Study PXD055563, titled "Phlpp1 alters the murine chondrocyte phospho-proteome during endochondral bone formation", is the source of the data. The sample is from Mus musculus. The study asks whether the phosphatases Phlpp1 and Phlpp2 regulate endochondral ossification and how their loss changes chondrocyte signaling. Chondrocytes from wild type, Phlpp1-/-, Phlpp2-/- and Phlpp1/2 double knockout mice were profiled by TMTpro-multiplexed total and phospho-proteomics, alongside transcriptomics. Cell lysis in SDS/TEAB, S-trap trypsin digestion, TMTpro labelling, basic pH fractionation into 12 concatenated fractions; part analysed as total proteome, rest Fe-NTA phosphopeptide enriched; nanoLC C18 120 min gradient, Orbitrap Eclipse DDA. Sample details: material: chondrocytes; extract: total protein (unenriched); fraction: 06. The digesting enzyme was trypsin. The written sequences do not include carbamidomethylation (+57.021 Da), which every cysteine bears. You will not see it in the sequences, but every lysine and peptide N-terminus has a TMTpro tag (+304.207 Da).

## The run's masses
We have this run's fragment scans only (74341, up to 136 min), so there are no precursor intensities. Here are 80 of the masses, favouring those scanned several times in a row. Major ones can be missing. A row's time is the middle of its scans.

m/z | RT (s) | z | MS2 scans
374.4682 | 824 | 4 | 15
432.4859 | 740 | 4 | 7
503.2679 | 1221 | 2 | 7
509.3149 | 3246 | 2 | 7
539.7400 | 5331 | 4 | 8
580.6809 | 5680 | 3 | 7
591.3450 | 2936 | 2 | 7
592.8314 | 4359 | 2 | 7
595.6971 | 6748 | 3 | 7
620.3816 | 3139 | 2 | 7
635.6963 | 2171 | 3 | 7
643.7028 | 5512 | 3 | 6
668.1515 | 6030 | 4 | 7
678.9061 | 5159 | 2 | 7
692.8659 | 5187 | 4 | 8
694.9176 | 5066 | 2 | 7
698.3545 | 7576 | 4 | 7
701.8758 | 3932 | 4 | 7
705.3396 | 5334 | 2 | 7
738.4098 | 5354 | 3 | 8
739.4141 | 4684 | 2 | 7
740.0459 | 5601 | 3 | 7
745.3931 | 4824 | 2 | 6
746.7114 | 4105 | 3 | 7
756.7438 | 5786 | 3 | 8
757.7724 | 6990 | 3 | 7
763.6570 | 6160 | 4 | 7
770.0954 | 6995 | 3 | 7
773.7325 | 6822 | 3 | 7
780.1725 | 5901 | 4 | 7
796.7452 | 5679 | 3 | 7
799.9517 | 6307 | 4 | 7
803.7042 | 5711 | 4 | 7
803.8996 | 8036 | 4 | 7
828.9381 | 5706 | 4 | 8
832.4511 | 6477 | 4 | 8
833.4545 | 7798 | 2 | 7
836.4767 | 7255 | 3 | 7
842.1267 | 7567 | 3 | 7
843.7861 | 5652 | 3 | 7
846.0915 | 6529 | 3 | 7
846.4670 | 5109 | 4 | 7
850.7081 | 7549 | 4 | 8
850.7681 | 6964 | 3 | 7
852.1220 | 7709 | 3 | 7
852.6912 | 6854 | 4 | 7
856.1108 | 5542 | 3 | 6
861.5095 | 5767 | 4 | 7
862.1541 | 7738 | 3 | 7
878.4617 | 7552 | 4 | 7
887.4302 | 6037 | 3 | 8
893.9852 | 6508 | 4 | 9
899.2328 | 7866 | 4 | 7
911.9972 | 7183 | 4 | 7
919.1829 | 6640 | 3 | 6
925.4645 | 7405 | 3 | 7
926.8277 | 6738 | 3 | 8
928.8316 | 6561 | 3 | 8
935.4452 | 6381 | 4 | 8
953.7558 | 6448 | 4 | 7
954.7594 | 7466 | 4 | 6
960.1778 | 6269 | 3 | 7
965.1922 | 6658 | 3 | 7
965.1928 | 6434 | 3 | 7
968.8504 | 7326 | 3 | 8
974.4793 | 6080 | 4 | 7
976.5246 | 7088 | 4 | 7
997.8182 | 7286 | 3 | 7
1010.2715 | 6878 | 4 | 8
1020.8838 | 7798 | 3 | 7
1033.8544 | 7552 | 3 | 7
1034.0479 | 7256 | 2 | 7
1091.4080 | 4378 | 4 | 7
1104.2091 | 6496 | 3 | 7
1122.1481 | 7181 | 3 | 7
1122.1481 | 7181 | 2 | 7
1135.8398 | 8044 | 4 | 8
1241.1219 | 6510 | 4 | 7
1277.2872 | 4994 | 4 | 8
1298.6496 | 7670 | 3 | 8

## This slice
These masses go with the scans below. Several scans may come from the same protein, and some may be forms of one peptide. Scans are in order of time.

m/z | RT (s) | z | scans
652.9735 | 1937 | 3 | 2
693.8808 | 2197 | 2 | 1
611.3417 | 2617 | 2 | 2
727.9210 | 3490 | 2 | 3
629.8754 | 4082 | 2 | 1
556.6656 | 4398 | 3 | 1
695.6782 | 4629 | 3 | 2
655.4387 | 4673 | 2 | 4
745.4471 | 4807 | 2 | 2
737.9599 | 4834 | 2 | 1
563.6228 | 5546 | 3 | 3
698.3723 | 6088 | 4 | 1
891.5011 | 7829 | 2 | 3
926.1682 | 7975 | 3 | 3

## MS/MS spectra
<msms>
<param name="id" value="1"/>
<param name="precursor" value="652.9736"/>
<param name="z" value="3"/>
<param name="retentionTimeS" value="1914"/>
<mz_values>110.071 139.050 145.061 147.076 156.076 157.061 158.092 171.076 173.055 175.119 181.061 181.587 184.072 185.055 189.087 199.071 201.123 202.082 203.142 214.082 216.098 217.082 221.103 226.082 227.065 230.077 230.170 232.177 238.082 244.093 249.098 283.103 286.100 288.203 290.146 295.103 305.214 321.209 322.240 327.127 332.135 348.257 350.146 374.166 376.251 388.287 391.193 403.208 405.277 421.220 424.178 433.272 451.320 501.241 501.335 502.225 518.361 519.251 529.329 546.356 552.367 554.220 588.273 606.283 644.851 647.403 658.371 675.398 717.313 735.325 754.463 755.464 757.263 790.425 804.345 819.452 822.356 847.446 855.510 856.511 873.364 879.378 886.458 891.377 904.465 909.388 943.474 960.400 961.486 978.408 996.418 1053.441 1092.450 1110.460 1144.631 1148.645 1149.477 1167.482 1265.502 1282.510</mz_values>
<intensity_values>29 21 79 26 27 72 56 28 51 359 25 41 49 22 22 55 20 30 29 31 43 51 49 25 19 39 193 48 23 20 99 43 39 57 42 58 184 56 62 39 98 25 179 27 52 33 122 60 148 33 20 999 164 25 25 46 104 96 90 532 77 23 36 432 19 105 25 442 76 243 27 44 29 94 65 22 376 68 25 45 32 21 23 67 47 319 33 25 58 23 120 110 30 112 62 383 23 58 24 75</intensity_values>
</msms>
Sequences that fit:
- QLEN(+0.98)GGGSSSESQTDR (prob. 99%)
Protein: Nuclear pore complex protein Nup50 (Nup50, Q9JIH2)
Fragment assignments: b1 at 433.272, b2 at 546.356, b3 at 675.398, y5 at 606.283, y7 at 822.356, y1 at 175.119, y8 at 909.388, y6 at 735.325, whole tag at 305.214, a1 at 405.277, y3 at 391.193, y9 at 996.418, y11 at 1110.460, y10 at 1053.441, a3 at 647.403, a2 at 518.361, y4 at 519.251, b4 at 790.425, b2-NH3 at 529.329, internal GS at 145.061, y6-H2O at 717.313, y13 at 1282.510, b5 at 847.446, y8-H2O at 891.377, y7-H2O at 804.345, y12 at 1167.482, b7 at 961.486, y1-NH3 at 158.092, internal SE-H2O at 199.071, internal SE at 217.082, internal N(+0.98)G at 173.055, internal GGS-H2O at 184.072, b6 at 904.465, y4-NH3 at 502.225, internal SQ at 216.098, y2 at 290.146, internal N(+0.98)GG at 230.077, y5-H2O at 588.273, b7-H2O at 943.474, y11-H2O at 1092.450, internal GGS at 202.082, y3-NH3 at 374.166, y4-H2O at 501.241, b3-NH3 at 658.371, y9-H2O at 978.408, b6-H2O at 886.458, y12-H2O at 1149.477, internal SE-CO at 189.087, a5 at 819.452

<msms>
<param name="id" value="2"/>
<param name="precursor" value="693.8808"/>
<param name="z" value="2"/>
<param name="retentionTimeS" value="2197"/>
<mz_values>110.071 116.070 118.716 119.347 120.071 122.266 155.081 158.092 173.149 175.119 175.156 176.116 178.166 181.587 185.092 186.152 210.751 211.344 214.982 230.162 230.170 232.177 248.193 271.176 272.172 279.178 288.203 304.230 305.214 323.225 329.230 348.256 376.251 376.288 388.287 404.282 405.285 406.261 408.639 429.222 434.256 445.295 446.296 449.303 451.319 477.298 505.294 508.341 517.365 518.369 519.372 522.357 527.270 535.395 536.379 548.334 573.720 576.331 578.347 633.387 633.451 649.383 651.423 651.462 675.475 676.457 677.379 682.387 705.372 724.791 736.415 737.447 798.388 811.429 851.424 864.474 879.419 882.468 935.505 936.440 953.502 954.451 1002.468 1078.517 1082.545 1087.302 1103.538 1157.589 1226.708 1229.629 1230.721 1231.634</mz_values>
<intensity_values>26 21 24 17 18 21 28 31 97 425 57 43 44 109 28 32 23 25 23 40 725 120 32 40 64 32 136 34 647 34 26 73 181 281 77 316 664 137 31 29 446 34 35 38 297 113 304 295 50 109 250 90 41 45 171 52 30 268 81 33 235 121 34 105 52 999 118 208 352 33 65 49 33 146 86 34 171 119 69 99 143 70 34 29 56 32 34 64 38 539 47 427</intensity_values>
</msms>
Sequences that fit:
- AEAECAK (prob. 99%)
Protein: Rac GTPase-activating protein 1 (Racgap1, Q9WVM1)
Fragment assignments: whole tag at 305.214, b4 at 705.372, b2 at 505.294, y1 at 451.319, b3 at 576.331, y3 at 682.387, b1 at 376.251, y4 at 811.429, y5 at 882.468, a4 at 677.379, a2 at 477.298, b6 at 936.440, y2 at 522.357, a1 at 348.256, a3 at 548.334

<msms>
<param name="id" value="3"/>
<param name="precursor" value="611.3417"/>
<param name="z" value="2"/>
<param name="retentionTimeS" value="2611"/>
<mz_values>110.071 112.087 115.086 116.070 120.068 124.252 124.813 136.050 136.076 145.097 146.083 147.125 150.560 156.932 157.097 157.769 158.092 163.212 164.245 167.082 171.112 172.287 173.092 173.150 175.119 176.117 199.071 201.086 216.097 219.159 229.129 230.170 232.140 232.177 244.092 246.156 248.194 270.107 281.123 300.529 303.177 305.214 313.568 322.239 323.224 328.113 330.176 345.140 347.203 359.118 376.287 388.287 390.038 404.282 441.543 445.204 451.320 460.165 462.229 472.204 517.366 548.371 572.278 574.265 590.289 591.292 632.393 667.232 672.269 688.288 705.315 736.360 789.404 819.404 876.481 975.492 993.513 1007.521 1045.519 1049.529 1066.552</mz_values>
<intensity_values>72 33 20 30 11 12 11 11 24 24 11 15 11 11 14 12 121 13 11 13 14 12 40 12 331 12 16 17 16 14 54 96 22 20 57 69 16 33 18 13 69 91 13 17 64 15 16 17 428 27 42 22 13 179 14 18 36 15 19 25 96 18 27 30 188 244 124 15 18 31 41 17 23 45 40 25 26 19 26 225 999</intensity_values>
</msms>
Sequences that fit:
- VIDQDTAR (prob. 99%)
Protein: Cell surface hyaluronidase (Cemip2, Q5FWI3)
Fragment assignments: y3 at 347.203, y1 at 175.119, y5 at 590.289, b1 at 404.282, b3 at 632.393, y1-NH3 at 158.092, b2 at 517.366, whole tag at 305.214, y2 at 246.156, y2-NH3 at 229.129, a1 at 376.287, y6 at 705.315, imm. R-NH3 at 112.087, y6-NH3 at 688.288, internal DQD at 359.118, y5-H2O at 572.278, internal IDQD at 472.204, y4 at 462.229, y4-NH3 at 445.204, internal QDT at 345.140, y3-NH3 at 330.176, internal DQDT at 460.165

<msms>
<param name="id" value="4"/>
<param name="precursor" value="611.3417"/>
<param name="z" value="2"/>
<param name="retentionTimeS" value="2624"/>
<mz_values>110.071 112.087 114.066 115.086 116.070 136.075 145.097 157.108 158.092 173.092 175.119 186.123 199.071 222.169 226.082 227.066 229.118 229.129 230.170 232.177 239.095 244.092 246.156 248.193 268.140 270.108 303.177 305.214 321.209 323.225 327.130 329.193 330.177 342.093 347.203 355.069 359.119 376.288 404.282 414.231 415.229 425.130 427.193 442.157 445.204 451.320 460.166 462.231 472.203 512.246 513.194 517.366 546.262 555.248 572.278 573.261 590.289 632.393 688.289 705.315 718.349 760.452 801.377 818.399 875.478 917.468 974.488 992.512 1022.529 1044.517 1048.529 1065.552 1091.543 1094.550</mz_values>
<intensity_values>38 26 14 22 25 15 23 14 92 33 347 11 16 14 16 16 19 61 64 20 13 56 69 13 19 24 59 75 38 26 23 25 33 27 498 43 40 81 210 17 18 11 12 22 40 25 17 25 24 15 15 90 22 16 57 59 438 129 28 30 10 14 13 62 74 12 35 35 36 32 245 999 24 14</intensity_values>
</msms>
Same precursor as scan 3 and at about the same time. Shared peaks include that scan's b2, b3, y1, y2, y3, y4, y5 and y6.
Sequences that fit:
- VIDQDTAR (prob. 99%)
Protein: Cell surface hyaluronidase (Cemip2, Q5FWI3)
Fragment assignments: y3 at 347.203, y5 at 590.289, y1 at 175.119, b1 at 404.282, b3 at 632.393, y1-NH3 at 158.092, b2 at 517.366, a1 at 376.288, whole tag at 305.214, b5 at 875.478, y2 at 246.156, y7 at 818.399, y2-NH3 at 229.129, y5-NH3 at 573.261, y5-H2O at 572.278, internal DQ at 244.092, y4-NH3 at 445.204, internal DQD at 359.119, y3-NH3 at 330.177, internal TA at 173.092, y6 at 705.315, y6-NH3 at 688.289, imm. R-NH3 at 112.087, y4 at 462.231, y3-H2O at 329.193, internal IDQD at 472.203, internal TA-CO at 145.097, internal ID at 229.118, internal DQDT at 460.166, y1-H2O at 157.108, b4 at 760.452, y7-NH3 at 801.377

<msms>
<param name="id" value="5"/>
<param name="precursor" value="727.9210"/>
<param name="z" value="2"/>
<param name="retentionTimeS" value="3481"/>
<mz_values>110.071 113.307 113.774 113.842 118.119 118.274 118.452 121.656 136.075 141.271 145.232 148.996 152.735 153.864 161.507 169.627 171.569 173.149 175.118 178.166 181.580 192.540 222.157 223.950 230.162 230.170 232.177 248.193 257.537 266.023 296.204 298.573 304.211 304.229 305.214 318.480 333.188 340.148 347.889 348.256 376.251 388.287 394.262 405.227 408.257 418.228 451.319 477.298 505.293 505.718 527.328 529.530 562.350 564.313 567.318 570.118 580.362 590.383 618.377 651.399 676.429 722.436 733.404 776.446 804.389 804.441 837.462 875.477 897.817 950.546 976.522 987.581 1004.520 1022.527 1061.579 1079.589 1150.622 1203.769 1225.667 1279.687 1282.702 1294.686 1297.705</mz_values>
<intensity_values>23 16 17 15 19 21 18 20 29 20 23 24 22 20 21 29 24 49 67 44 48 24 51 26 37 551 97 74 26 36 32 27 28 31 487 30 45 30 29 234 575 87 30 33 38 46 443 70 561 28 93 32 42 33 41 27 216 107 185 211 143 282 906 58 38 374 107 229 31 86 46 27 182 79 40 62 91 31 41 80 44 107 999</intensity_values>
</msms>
Sequences that fit:
- AELDAAEK (prob. 99%)
Protein: Aspartyl/asparaginyl beta-hydroxylase (Asph, Q8BSY0)
Fragment assignments: b4 at 733.404, b1 at 376.251, b2 at 505.293, whole tag at 305.214, y1 at 451.319, b5 at 804.441, y4 at 722.436, a1 at 348.256, b6 at 875.477, y2 at 580.362, y3 at 651.399, b3 at 618.377, b7 at 1004.520, y5 at 837.462, a3 at 590.383, y6 at 950.546, a2 at 477.298, y7 at 1079.589, a5 at 776.446, a7 at 976.522, y2-H2O at 562.350, y7-H2O at 1061.579

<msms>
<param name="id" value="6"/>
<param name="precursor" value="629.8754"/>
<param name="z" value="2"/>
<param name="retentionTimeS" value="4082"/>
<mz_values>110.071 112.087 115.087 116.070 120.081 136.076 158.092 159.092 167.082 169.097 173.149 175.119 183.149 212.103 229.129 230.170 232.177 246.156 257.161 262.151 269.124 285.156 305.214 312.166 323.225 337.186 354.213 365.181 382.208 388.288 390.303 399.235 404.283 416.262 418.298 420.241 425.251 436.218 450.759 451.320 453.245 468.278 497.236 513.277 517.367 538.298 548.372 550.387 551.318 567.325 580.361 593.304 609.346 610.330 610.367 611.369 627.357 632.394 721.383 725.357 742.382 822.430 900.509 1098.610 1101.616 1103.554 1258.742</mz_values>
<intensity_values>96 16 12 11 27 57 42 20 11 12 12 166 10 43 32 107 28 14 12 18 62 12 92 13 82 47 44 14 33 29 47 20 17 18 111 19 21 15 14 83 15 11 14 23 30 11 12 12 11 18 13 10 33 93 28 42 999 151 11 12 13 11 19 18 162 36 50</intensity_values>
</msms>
Sequences that fit:
- IVDPNGLAR (prob. 99%)
Protein: Transcription factor ETV6 (Etv6, P97360)
Fragment assignments: y6 at 627.357, y1 at 175.119, b3 at 632.394, b1 at 418.298, y6-NH3 at 610.330, whole tag at 305.214, internal PNG at 269.124, precursor at 1258.742, a1 at 390.303, internal PN at 212.103, y1-NH3 at 158.092, internal PNGL at 382.208, y2-NH3 at 229.129, b2 at 517.367, y5-NH3 at 513.277, y4-NH3 at 399.235, b6 at 900.509, y4 at 416.262, imm. R-NH3 at 112.087, internal PNGLA at 453.245, y2 at 246.156, y7 at 742.382, y7-NH3 at 725.357, internal NGL at 285.156

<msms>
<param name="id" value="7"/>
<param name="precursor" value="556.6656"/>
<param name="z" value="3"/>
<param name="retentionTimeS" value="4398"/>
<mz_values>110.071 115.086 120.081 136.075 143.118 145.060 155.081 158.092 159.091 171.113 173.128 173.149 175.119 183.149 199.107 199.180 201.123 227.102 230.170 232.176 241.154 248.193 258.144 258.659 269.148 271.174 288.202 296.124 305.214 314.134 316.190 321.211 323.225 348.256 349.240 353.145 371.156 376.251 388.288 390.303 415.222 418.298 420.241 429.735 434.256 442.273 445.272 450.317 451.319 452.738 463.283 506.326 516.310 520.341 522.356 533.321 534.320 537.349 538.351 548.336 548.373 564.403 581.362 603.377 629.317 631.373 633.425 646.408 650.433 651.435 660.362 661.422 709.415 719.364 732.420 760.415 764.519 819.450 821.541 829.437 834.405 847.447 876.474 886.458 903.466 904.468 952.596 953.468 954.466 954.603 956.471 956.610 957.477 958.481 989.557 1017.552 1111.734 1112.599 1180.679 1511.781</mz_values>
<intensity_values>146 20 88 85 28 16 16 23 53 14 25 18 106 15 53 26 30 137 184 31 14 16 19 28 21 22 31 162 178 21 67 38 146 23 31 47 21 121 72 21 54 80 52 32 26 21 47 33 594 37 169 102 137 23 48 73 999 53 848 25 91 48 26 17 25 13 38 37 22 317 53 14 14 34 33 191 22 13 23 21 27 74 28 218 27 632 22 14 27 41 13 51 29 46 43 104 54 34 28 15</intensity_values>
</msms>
Sequences that fit:
- ASAPESGLLSK (prob. 99%)
Protein: Isochorismatase domain-containing protein 1 (Isoc1, Q91V64)
Fragment assignments: b3 at 534.320, y2 at 538.351, b7 at 904.468, y1 at 451.319, y3 at 651.435, b7-H2O at 886.458, b5 at 760.415, whole tag at 305.214, b2 at 463.283, internal PES-H2O at 296.124, internal PE at 227.102, b3-H2O at 516.310, b1 at 376.251, b8 at 1017.552, a3 at 506.326, b6 at 847.447, internal PE-CO at 199.107, b2-H2O at 445.272, a8 at 989.557, y3-H2O at 633.425, a5 at 732.420, internal LS at 201.123, internal GL-CO at 143.118, a7 at 876.474, internal LS-CO at 173.128, y2-H2O at 520.341, y5 at 821.541, a1 at 348.256, y4 at 764.519, internal PES at 314.134, b6-H2O at 829.437, internal PESG at 371.156, internal SGL at 258.144, a4 at 603.377, internal SG at 145.060, internal GL at 171.113, a6 at 819.450, b4 at 631.373

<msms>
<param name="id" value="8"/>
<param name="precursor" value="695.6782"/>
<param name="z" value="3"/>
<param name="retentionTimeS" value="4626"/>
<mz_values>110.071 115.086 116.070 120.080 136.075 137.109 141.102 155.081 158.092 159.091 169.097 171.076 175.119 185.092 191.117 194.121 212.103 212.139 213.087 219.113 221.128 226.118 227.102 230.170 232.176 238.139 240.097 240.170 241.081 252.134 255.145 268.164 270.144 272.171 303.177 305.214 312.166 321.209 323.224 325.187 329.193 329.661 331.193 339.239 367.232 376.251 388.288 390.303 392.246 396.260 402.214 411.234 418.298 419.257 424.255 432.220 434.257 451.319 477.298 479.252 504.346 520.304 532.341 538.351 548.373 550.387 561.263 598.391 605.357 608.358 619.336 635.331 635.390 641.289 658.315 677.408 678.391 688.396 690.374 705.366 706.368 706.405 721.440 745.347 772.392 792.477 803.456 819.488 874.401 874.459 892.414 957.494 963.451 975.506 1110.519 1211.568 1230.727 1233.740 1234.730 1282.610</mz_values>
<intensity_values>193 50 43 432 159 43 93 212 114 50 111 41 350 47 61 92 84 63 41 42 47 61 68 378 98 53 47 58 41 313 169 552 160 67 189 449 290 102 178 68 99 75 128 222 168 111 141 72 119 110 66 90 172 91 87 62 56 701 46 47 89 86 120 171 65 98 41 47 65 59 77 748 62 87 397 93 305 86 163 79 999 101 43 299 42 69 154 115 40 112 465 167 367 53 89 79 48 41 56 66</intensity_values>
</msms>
Sequences that fit:
- SQDAPATFAFSPEEQR (prob. 99%)
Protein: Cell surface hyaluronidase (Cemip2, Q5FWI3)
Fragment assignments: b4 at 706.368, b3 at 635.331, y7 at 892.414, whole tag at 305.214, imm. F at 120.080, y5 at 658.315, y8 at 963.451, y1 at 175.119, internal PAT-H2O at 252.134, y6 at 745.347, y2 at 303.177, b7-H2O at 957.494, internal PAT at 270.144, b1 at 392.246, y1-NH3 at 158.092, b6 at 874.459, y9 at 1110.519, y5-NH3 at 641.289, b2 at 520.304, y10 at 1211.568, y5++ at 329.661, y11 at 1282.610, y3 at 432.220, b7 at 975.506, y4 at 561.263, y7-H2O at 874.401

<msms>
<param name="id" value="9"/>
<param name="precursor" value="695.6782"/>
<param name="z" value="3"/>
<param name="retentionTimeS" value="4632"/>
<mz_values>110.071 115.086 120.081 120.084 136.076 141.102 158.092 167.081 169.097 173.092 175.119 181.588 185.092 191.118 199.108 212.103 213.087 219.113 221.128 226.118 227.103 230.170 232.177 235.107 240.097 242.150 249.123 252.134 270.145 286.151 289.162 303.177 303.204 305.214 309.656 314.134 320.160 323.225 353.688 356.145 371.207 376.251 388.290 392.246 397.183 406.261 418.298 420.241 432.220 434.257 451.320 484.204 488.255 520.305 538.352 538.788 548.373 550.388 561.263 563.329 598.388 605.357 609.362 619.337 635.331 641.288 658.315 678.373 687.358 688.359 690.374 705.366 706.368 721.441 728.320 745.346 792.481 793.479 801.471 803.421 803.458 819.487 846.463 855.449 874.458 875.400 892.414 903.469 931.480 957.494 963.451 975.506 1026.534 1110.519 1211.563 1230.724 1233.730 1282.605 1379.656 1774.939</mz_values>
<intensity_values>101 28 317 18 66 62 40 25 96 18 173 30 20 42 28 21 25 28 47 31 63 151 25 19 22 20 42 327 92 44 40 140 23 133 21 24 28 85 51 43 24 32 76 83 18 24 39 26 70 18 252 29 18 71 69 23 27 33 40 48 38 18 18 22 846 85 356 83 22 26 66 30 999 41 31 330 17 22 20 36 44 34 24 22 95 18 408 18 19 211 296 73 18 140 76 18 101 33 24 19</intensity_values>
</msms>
The same precursor as scan 8 and at about the same time. Recurring here: scan 8's y4, y5, y6, y7, y8, y9, y10 and y11.
Sequences that fit:
- SQDAPATFAFSPEEQR (prob. 99%)
Protein: Cell surface hyaluronidase (Cemip2, Q5FWI3)
Fragment assignments: b4 at 706.368, b3 at 635.331, y7 at 892.414, y5 at 658.315, y6 at 745.346, internal PAT-H2O at 252.134, imm. F at 120.081, y8 at 963.451, b7-H2O at 957.494, y1 at 175.119, y9 at 1110.519, y2 at 303.177, whole tag at 305.214, internal AP at 169.097, b6 at 874.458, internal PAT at 270.145, y5-NH3 at 641.288, a4 at 678.373, b1 at 392.246, y10 at 1211.563, b7 at 975.506, b2 at 520.305, y3 at 432.220, internal PE at 227.103, internal AP-CO at 141.102, internal TF-CO at 221.128, y2-NH3 at 286.151, internal PEE at 356.145, internal FA-CO at 191.118, internal TF at 249.123, y1-NH3 at 158.092, y4 at 561.263, b5 at 803.421, y11 at 1282.605, y6-NH3 at 728.320, internal PEEQ at 484.204, internal PE-CO at 199.108, internal FA at 219.113, internal ATF at 320.160, b4-H2O at 688.359, internal SP-H2O at 167.081, a6 at 846.463, internal SPE at 314.134, y12 at 1379.656, internal SP at 185.092, internal FS at 235.107, internal AT at 173.092

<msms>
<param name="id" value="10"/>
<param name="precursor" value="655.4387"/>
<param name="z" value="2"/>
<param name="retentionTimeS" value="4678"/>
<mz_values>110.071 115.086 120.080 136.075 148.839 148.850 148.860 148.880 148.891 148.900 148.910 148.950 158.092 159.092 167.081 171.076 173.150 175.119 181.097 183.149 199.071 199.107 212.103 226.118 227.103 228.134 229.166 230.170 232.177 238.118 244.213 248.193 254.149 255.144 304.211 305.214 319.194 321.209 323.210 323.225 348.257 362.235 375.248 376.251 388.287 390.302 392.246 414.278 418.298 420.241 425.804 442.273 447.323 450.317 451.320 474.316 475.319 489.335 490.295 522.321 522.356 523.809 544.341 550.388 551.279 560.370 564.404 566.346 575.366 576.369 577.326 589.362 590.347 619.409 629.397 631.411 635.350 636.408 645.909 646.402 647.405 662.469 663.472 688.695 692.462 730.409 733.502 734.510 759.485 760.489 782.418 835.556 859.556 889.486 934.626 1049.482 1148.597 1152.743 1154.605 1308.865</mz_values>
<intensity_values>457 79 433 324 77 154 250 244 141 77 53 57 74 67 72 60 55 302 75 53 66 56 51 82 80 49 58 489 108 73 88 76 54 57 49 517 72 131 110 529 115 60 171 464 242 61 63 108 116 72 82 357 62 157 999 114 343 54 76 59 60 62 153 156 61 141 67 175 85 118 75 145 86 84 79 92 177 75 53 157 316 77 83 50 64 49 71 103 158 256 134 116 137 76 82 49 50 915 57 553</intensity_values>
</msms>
Sequences that fit:
- AVTALVK (prob. 99%)
Protein: Importin-9 (Ipo9, Q91YE6)
Fragment assignments: y1 at 451.320, whole tag at 305.214, b1 at 376.251, b2 at 475.319, b4 at 647.405, b5 at 760.489, y2 at 550.388, b6 at 859.556, b3 at 576.369, y5 at 835.556, a1 at 348.257, y4 at 734.510, a4 at 619.409, y3 at 663.472, y6 at 934.626, b4-H2O at 629.397, a2 at 447.323

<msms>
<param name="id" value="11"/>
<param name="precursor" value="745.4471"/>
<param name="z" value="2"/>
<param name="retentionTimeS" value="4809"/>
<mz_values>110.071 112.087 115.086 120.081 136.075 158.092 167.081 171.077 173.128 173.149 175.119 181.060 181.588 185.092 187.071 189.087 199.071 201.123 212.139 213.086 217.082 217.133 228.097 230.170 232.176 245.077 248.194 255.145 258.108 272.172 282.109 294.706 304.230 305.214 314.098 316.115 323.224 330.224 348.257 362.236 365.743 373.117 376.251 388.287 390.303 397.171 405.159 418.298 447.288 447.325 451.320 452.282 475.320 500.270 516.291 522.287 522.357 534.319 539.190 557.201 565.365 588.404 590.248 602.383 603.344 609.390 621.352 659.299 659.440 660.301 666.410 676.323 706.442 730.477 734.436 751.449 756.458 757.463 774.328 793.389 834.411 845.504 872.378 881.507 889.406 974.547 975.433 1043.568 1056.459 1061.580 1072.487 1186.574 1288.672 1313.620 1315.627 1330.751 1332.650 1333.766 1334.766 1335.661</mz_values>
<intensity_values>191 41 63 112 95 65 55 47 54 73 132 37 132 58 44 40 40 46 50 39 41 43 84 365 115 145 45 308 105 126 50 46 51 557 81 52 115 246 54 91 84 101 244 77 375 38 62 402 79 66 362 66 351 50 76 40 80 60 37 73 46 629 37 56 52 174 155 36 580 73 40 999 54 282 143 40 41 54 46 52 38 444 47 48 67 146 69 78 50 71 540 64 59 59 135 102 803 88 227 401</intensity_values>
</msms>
Sequences that fit:
- AASSLFSAK (prob. 90%)
Protein: Nuclear pore complex protein Nup50 (Nup50, Q9JIH2)
Fragment assignments: whole tag at 305.214, y1 at 451.320, b1 at 376.251, y3 at 609.390, b4 at 621.352, b5 at 734.436, imm. F at 120.081, y2 at 522.357, b2 at 447.288, b3 at 534.319, a1 at 348.257, a5 at 706.442, b4-H2O at 603.344, b6 at 881.507, y4 at 756.458
Probable co-eluting peptide: LPSPDCPFPR (2+), giving y1 at 175.119, y2 at 272.172, y4 at 516.291, b3 at 602.383, y5 at 676.323, y8 at 975.433, y9 at 1072.487

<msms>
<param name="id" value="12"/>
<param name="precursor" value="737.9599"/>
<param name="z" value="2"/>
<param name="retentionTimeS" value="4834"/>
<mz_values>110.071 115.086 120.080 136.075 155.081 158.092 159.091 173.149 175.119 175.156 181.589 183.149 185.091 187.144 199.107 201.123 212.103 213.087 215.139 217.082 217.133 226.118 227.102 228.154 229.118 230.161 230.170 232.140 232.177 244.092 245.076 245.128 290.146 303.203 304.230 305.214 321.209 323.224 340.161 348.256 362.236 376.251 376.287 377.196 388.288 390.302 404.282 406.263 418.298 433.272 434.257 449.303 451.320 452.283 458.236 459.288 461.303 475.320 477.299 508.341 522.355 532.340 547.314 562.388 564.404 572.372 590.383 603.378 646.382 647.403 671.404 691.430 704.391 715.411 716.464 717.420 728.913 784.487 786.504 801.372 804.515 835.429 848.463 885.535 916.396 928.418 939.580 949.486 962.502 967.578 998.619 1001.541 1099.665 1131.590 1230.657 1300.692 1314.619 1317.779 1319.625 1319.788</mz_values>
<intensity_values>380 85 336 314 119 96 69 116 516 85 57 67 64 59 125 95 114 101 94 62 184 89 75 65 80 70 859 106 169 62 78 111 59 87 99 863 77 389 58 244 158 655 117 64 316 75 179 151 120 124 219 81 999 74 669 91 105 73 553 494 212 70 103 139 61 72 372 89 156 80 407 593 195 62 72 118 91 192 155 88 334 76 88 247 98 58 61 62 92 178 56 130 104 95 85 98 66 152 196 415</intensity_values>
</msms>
Sequences that fit:
- ATITLYGK (prob. 99%)
Protein: Cell surface hyaluronidase (Cemip2, Q5FWI3)
Fragment assignments: y1 at 451.320, whole tag at 305.214, b1 at 376.251, b4 at 691.430, b2 at 477.299, y2 at 508.341, y3 at 671.404, b3 at 590.383, b5 at 804.515, imm. Y at 136.075, y5 at 885.535, a1 at 348.256, y4 at 784.487, b6 at 967.578, b5-H2O at 786.504, a3 at 562.388, y7 at 1099.665, b2-H2O at 459.288, a2 at 449.303, b3-H2O at 572.372, a6 at 939.580, y6 at 998.619

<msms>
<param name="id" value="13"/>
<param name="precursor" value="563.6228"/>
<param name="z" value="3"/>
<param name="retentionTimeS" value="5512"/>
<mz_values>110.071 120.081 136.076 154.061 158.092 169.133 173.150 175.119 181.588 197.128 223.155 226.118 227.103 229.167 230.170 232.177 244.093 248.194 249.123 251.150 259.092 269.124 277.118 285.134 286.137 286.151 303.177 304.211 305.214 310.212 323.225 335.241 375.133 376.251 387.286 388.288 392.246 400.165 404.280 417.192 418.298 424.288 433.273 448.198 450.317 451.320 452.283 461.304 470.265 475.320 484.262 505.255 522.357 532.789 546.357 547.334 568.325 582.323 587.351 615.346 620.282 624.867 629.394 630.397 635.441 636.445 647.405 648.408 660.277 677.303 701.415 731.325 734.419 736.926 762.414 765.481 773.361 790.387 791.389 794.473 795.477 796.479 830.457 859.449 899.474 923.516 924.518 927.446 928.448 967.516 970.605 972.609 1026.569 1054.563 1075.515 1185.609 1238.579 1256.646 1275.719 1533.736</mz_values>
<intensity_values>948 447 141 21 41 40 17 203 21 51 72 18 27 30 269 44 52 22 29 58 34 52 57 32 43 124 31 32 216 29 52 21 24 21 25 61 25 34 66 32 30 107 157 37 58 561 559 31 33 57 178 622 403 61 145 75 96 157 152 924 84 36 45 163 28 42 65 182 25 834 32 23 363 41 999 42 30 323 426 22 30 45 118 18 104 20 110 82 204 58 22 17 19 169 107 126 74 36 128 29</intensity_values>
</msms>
Sequences that fit:
- FYFHLGDAMQR (prob. 99%)
Protein: Aspartyl/asparaginyl beta-hydroxylase (Asph, Q8BSY0)
Fragment assignments: b3 at 762.414, imm. H at 110.071, b2 at 615.346, y6 at 677.303, y4 at 505.255, b1 at 452.283, imm. F at 120.081, a3 at 734.419, y7 at 790.387, whole tag at 305.214, y1 at 175.119, a2 at 587.351, imm. Y at 136.076, y2-NH3 at 286.151, a1 at 424.288, b4 at 899.474, y5 at 620.282, y8 at 927.446, internal HL-CO at 223.155, internal HL at 251.150, internal GDA at 244.093, internal LGD at 286.137, y1-NH3 at 158.092, internal YFH at 448.198, y3-NH3 at 417.192, internal FH at 285.134, y2 at 303.177, y7-NH3 at 773.361, y6-NH3 at 660.277, internal GDAM at 375.133
Probable co-eluting peptide: QLTFEEIAK (3+), giving y1 at 451.320, y2 at 522.357, b2 at 546.357, y3 at 635.441, b3 at 647.405, b4 at 794.473, b5 at 923.516

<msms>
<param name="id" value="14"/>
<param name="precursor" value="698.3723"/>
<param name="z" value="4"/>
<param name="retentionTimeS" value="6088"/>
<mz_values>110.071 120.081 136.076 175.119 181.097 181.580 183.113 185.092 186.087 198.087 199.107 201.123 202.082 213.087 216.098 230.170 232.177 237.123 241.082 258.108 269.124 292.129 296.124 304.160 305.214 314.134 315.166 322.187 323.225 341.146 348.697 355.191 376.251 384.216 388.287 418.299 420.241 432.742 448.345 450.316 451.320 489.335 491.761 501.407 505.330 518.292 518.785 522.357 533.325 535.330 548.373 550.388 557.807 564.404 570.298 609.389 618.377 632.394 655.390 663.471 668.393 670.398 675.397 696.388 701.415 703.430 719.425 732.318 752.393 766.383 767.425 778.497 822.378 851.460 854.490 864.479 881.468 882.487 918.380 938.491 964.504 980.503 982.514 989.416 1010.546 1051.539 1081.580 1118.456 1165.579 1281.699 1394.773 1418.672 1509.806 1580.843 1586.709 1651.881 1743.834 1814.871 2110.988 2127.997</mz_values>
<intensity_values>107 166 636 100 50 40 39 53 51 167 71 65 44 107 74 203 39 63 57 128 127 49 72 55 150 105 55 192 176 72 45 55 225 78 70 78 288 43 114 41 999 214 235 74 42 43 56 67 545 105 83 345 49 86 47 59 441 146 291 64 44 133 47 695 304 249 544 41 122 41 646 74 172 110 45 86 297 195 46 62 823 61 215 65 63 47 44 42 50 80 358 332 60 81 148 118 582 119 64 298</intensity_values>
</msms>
Sequences that fit:
- AIETYQEAADLPDAPTDLVK with a sodium ion in place of a proton (+21.982 Da) (unlocalised) (prob. 90%)
Protein: Aspartyl/asparaginyl beta-hydroxylase (Asph, Q8BSY0)
Fragment assignments: y1 at 451.320, imm. Y at 136.076, b13 at 1743.834, b4 at 719.425, b3 at 618.377, y10 at 1394.773, y2 at 550.388, b4-H2O at 701.415, b17 at 2127.997, b1 at 376.251, b2 at 489.335, b5 at 882.487, whole tag at 305.214, internal AAD at 258.108, b14 at 1814.871, y13 at 1651.881, internal PTD at 314.134, b5-H2O at 864.479, y12 at 1580.843, y9 at 1281.699, y4 at 778.497, internal PTD-H2O at 296.124, y3 at 663.471, b17-NH3 at 2110.988, b6 at 1010.546, y11 at 1509.806, a5 at 854.490

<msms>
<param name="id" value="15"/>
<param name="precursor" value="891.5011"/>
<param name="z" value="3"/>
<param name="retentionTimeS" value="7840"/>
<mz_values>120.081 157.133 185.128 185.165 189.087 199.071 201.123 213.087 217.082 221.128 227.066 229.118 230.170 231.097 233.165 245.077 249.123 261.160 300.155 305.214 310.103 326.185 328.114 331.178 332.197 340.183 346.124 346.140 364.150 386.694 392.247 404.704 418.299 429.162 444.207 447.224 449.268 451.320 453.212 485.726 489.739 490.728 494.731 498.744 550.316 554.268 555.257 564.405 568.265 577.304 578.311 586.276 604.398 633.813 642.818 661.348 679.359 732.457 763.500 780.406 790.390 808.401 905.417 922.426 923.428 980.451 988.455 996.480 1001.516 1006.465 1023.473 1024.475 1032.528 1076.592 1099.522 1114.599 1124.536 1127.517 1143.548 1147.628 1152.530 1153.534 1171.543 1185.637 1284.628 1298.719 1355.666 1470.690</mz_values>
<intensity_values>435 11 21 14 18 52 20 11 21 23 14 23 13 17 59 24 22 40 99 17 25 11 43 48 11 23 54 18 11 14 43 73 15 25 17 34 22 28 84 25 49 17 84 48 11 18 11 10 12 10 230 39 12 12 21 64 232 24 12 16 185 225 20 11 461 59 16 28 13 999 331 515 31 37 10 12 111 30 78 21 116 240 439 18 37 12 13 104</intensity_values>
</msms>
Sequences that fit:
- LSVQTNEAILLALYEAVHLNR selected as M+1 (prob. 50%)
- LSVQTN(+0.98)EAILLALYEAVHLNR (prob. 5%)
Protein: Armadillo-like helical domain-containing protein 3 (Armh3, Q6PD19), if the peptide is right
Fragment assignments under the best match: b7 at 1076.592, b4 at 732.457, b8 at 1147.628, y10 at 1185.637, whole tag at 305.214, b1 at 418.299, y8 at 1001.516, y11 at 1298.719, y9 at 1114.599, b3 at 604.398

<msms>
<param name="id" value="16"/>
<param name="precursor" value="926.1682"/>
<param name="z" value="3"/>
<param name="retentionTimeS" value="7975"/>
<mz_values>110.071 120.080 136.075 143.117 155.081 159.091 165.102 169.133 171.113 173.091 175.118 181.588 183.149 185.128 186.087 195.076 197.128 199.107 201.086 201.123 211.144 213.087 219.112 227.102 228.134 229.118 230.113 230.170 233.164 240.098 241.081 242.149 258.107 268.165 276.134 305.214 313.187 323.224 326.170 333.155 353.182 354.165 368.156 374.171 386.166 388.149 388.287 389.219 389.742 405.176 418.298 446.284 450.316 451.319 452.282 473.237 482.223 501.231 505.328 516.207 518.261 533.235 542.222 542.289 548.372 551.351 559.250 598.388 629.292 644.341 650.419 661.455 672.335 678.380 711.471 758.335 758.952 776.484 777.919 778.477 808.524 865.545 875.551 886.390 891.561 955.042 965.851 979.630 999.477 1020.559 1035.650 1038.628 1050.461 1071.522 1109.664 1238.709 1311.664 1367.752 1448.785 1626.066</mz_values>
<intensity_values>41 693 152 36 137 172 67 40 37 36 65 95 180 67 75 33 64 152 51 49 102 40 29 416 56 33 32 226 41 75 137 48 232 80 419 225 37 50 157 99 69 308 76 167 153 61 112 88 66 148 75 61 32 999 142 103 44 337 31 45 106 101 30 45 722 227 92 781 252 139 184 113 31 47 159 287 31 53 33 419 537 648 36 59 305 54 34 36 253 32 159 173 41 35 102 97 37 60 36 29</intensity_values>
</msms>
Sequences that fit:
- FVVQLFAEEWGQYVDLPK (prob. 90%)
Protein: Isochorismatase domain-containing protein 1 (Isoc1, Q91V64)
Fragment assignments: y1 at 451.319, y2 at 548.372, imm. F at 120.080, b4 at 778.477, b5 at 891.561, b2 at 551.351, whole tag at 305.214, b3 at 650.419, b6 at 1038.628, imm. W at 159.091, internal DLP at 326.170, imm. Y at 136.075, b1 at 452.282, y3 at 661.455, b7 at 1109.664, b8 at 1238.709, internal QLF at 389.219, b9 at 1367.752, y4 at 776.484, internal AEEW at 516.207, y5 at 875.551

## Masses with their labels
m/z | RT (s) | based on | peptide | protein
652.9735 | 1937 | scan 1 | QLEN(+0.98)GGGSSSESQTDR | Nup50
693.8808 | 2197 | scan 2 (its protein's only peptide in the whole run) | AEAECAK | Racgap1 (rests on one peptide)
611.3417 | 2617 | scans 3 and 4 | VIDQDTAR | Cemip2
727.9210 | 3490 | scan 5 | AELDAAEK | Asph
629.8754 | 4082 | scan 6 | IVDPNGLAR | Etv6
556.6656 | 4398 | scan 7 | ASAPESGLLSK | Isoc1
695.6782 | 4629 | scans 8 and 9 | SQDAPATFAFSPEEQR | Cemip2
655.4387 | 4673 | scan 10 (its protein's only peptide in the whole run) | AVTALVK | Ipo9 (rests on one peptide)
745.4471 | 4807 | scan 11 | AASSLFSAK | Nup50
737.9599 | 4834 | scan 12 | ATITLYGK | Cemip2
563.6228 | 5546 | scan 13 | FYFHLGDAMQR | Asph
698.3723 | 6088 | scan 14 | AIETYQEAADLPDAPTDLVK and a sodium ion in place of a proton (+21.982 Da), position not fixed by the fragments | Asph
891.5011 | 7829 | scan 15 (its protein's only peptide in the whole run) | LSVQTNEAILLALYEAVHLNR selected as M+1 (uncertain) | Armh3, if the peptide is right (rests on one peptide)
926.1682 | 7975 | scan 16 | FVVQLFAEEWGQYVDLPK | Isoc1

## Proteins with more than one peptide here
- Scans 1 and 11: 2 peptides of Nuclear pore complex protein Nup50 (Nup50, Q9JIH2). These scans cover residues 199-214 and 310-318 of its 466 residues.
- Scans 3, 4, 8, 9 and 12: 3 peptides of Cell surface hyaluronidase (Cemip2, Q5FWI3). These scans cover residues 53-68, 200-207 and 271-278 of its 1383 residues.
- Scans 5, 13 and 14: 3 peptides of Aspartyl/asparaginyl beta-hydroxylase (Asph, Q8BSY0). These scans cover residues 326-333, 384-403 and 510-520 of its 741 residues.
- Scans 7 and 16: 2 peptides of Isochorismatase domain-containing protein 1 (Isoc1, Q91V64). These scans cover residues 67-84 and 286-296 of its 297 residues.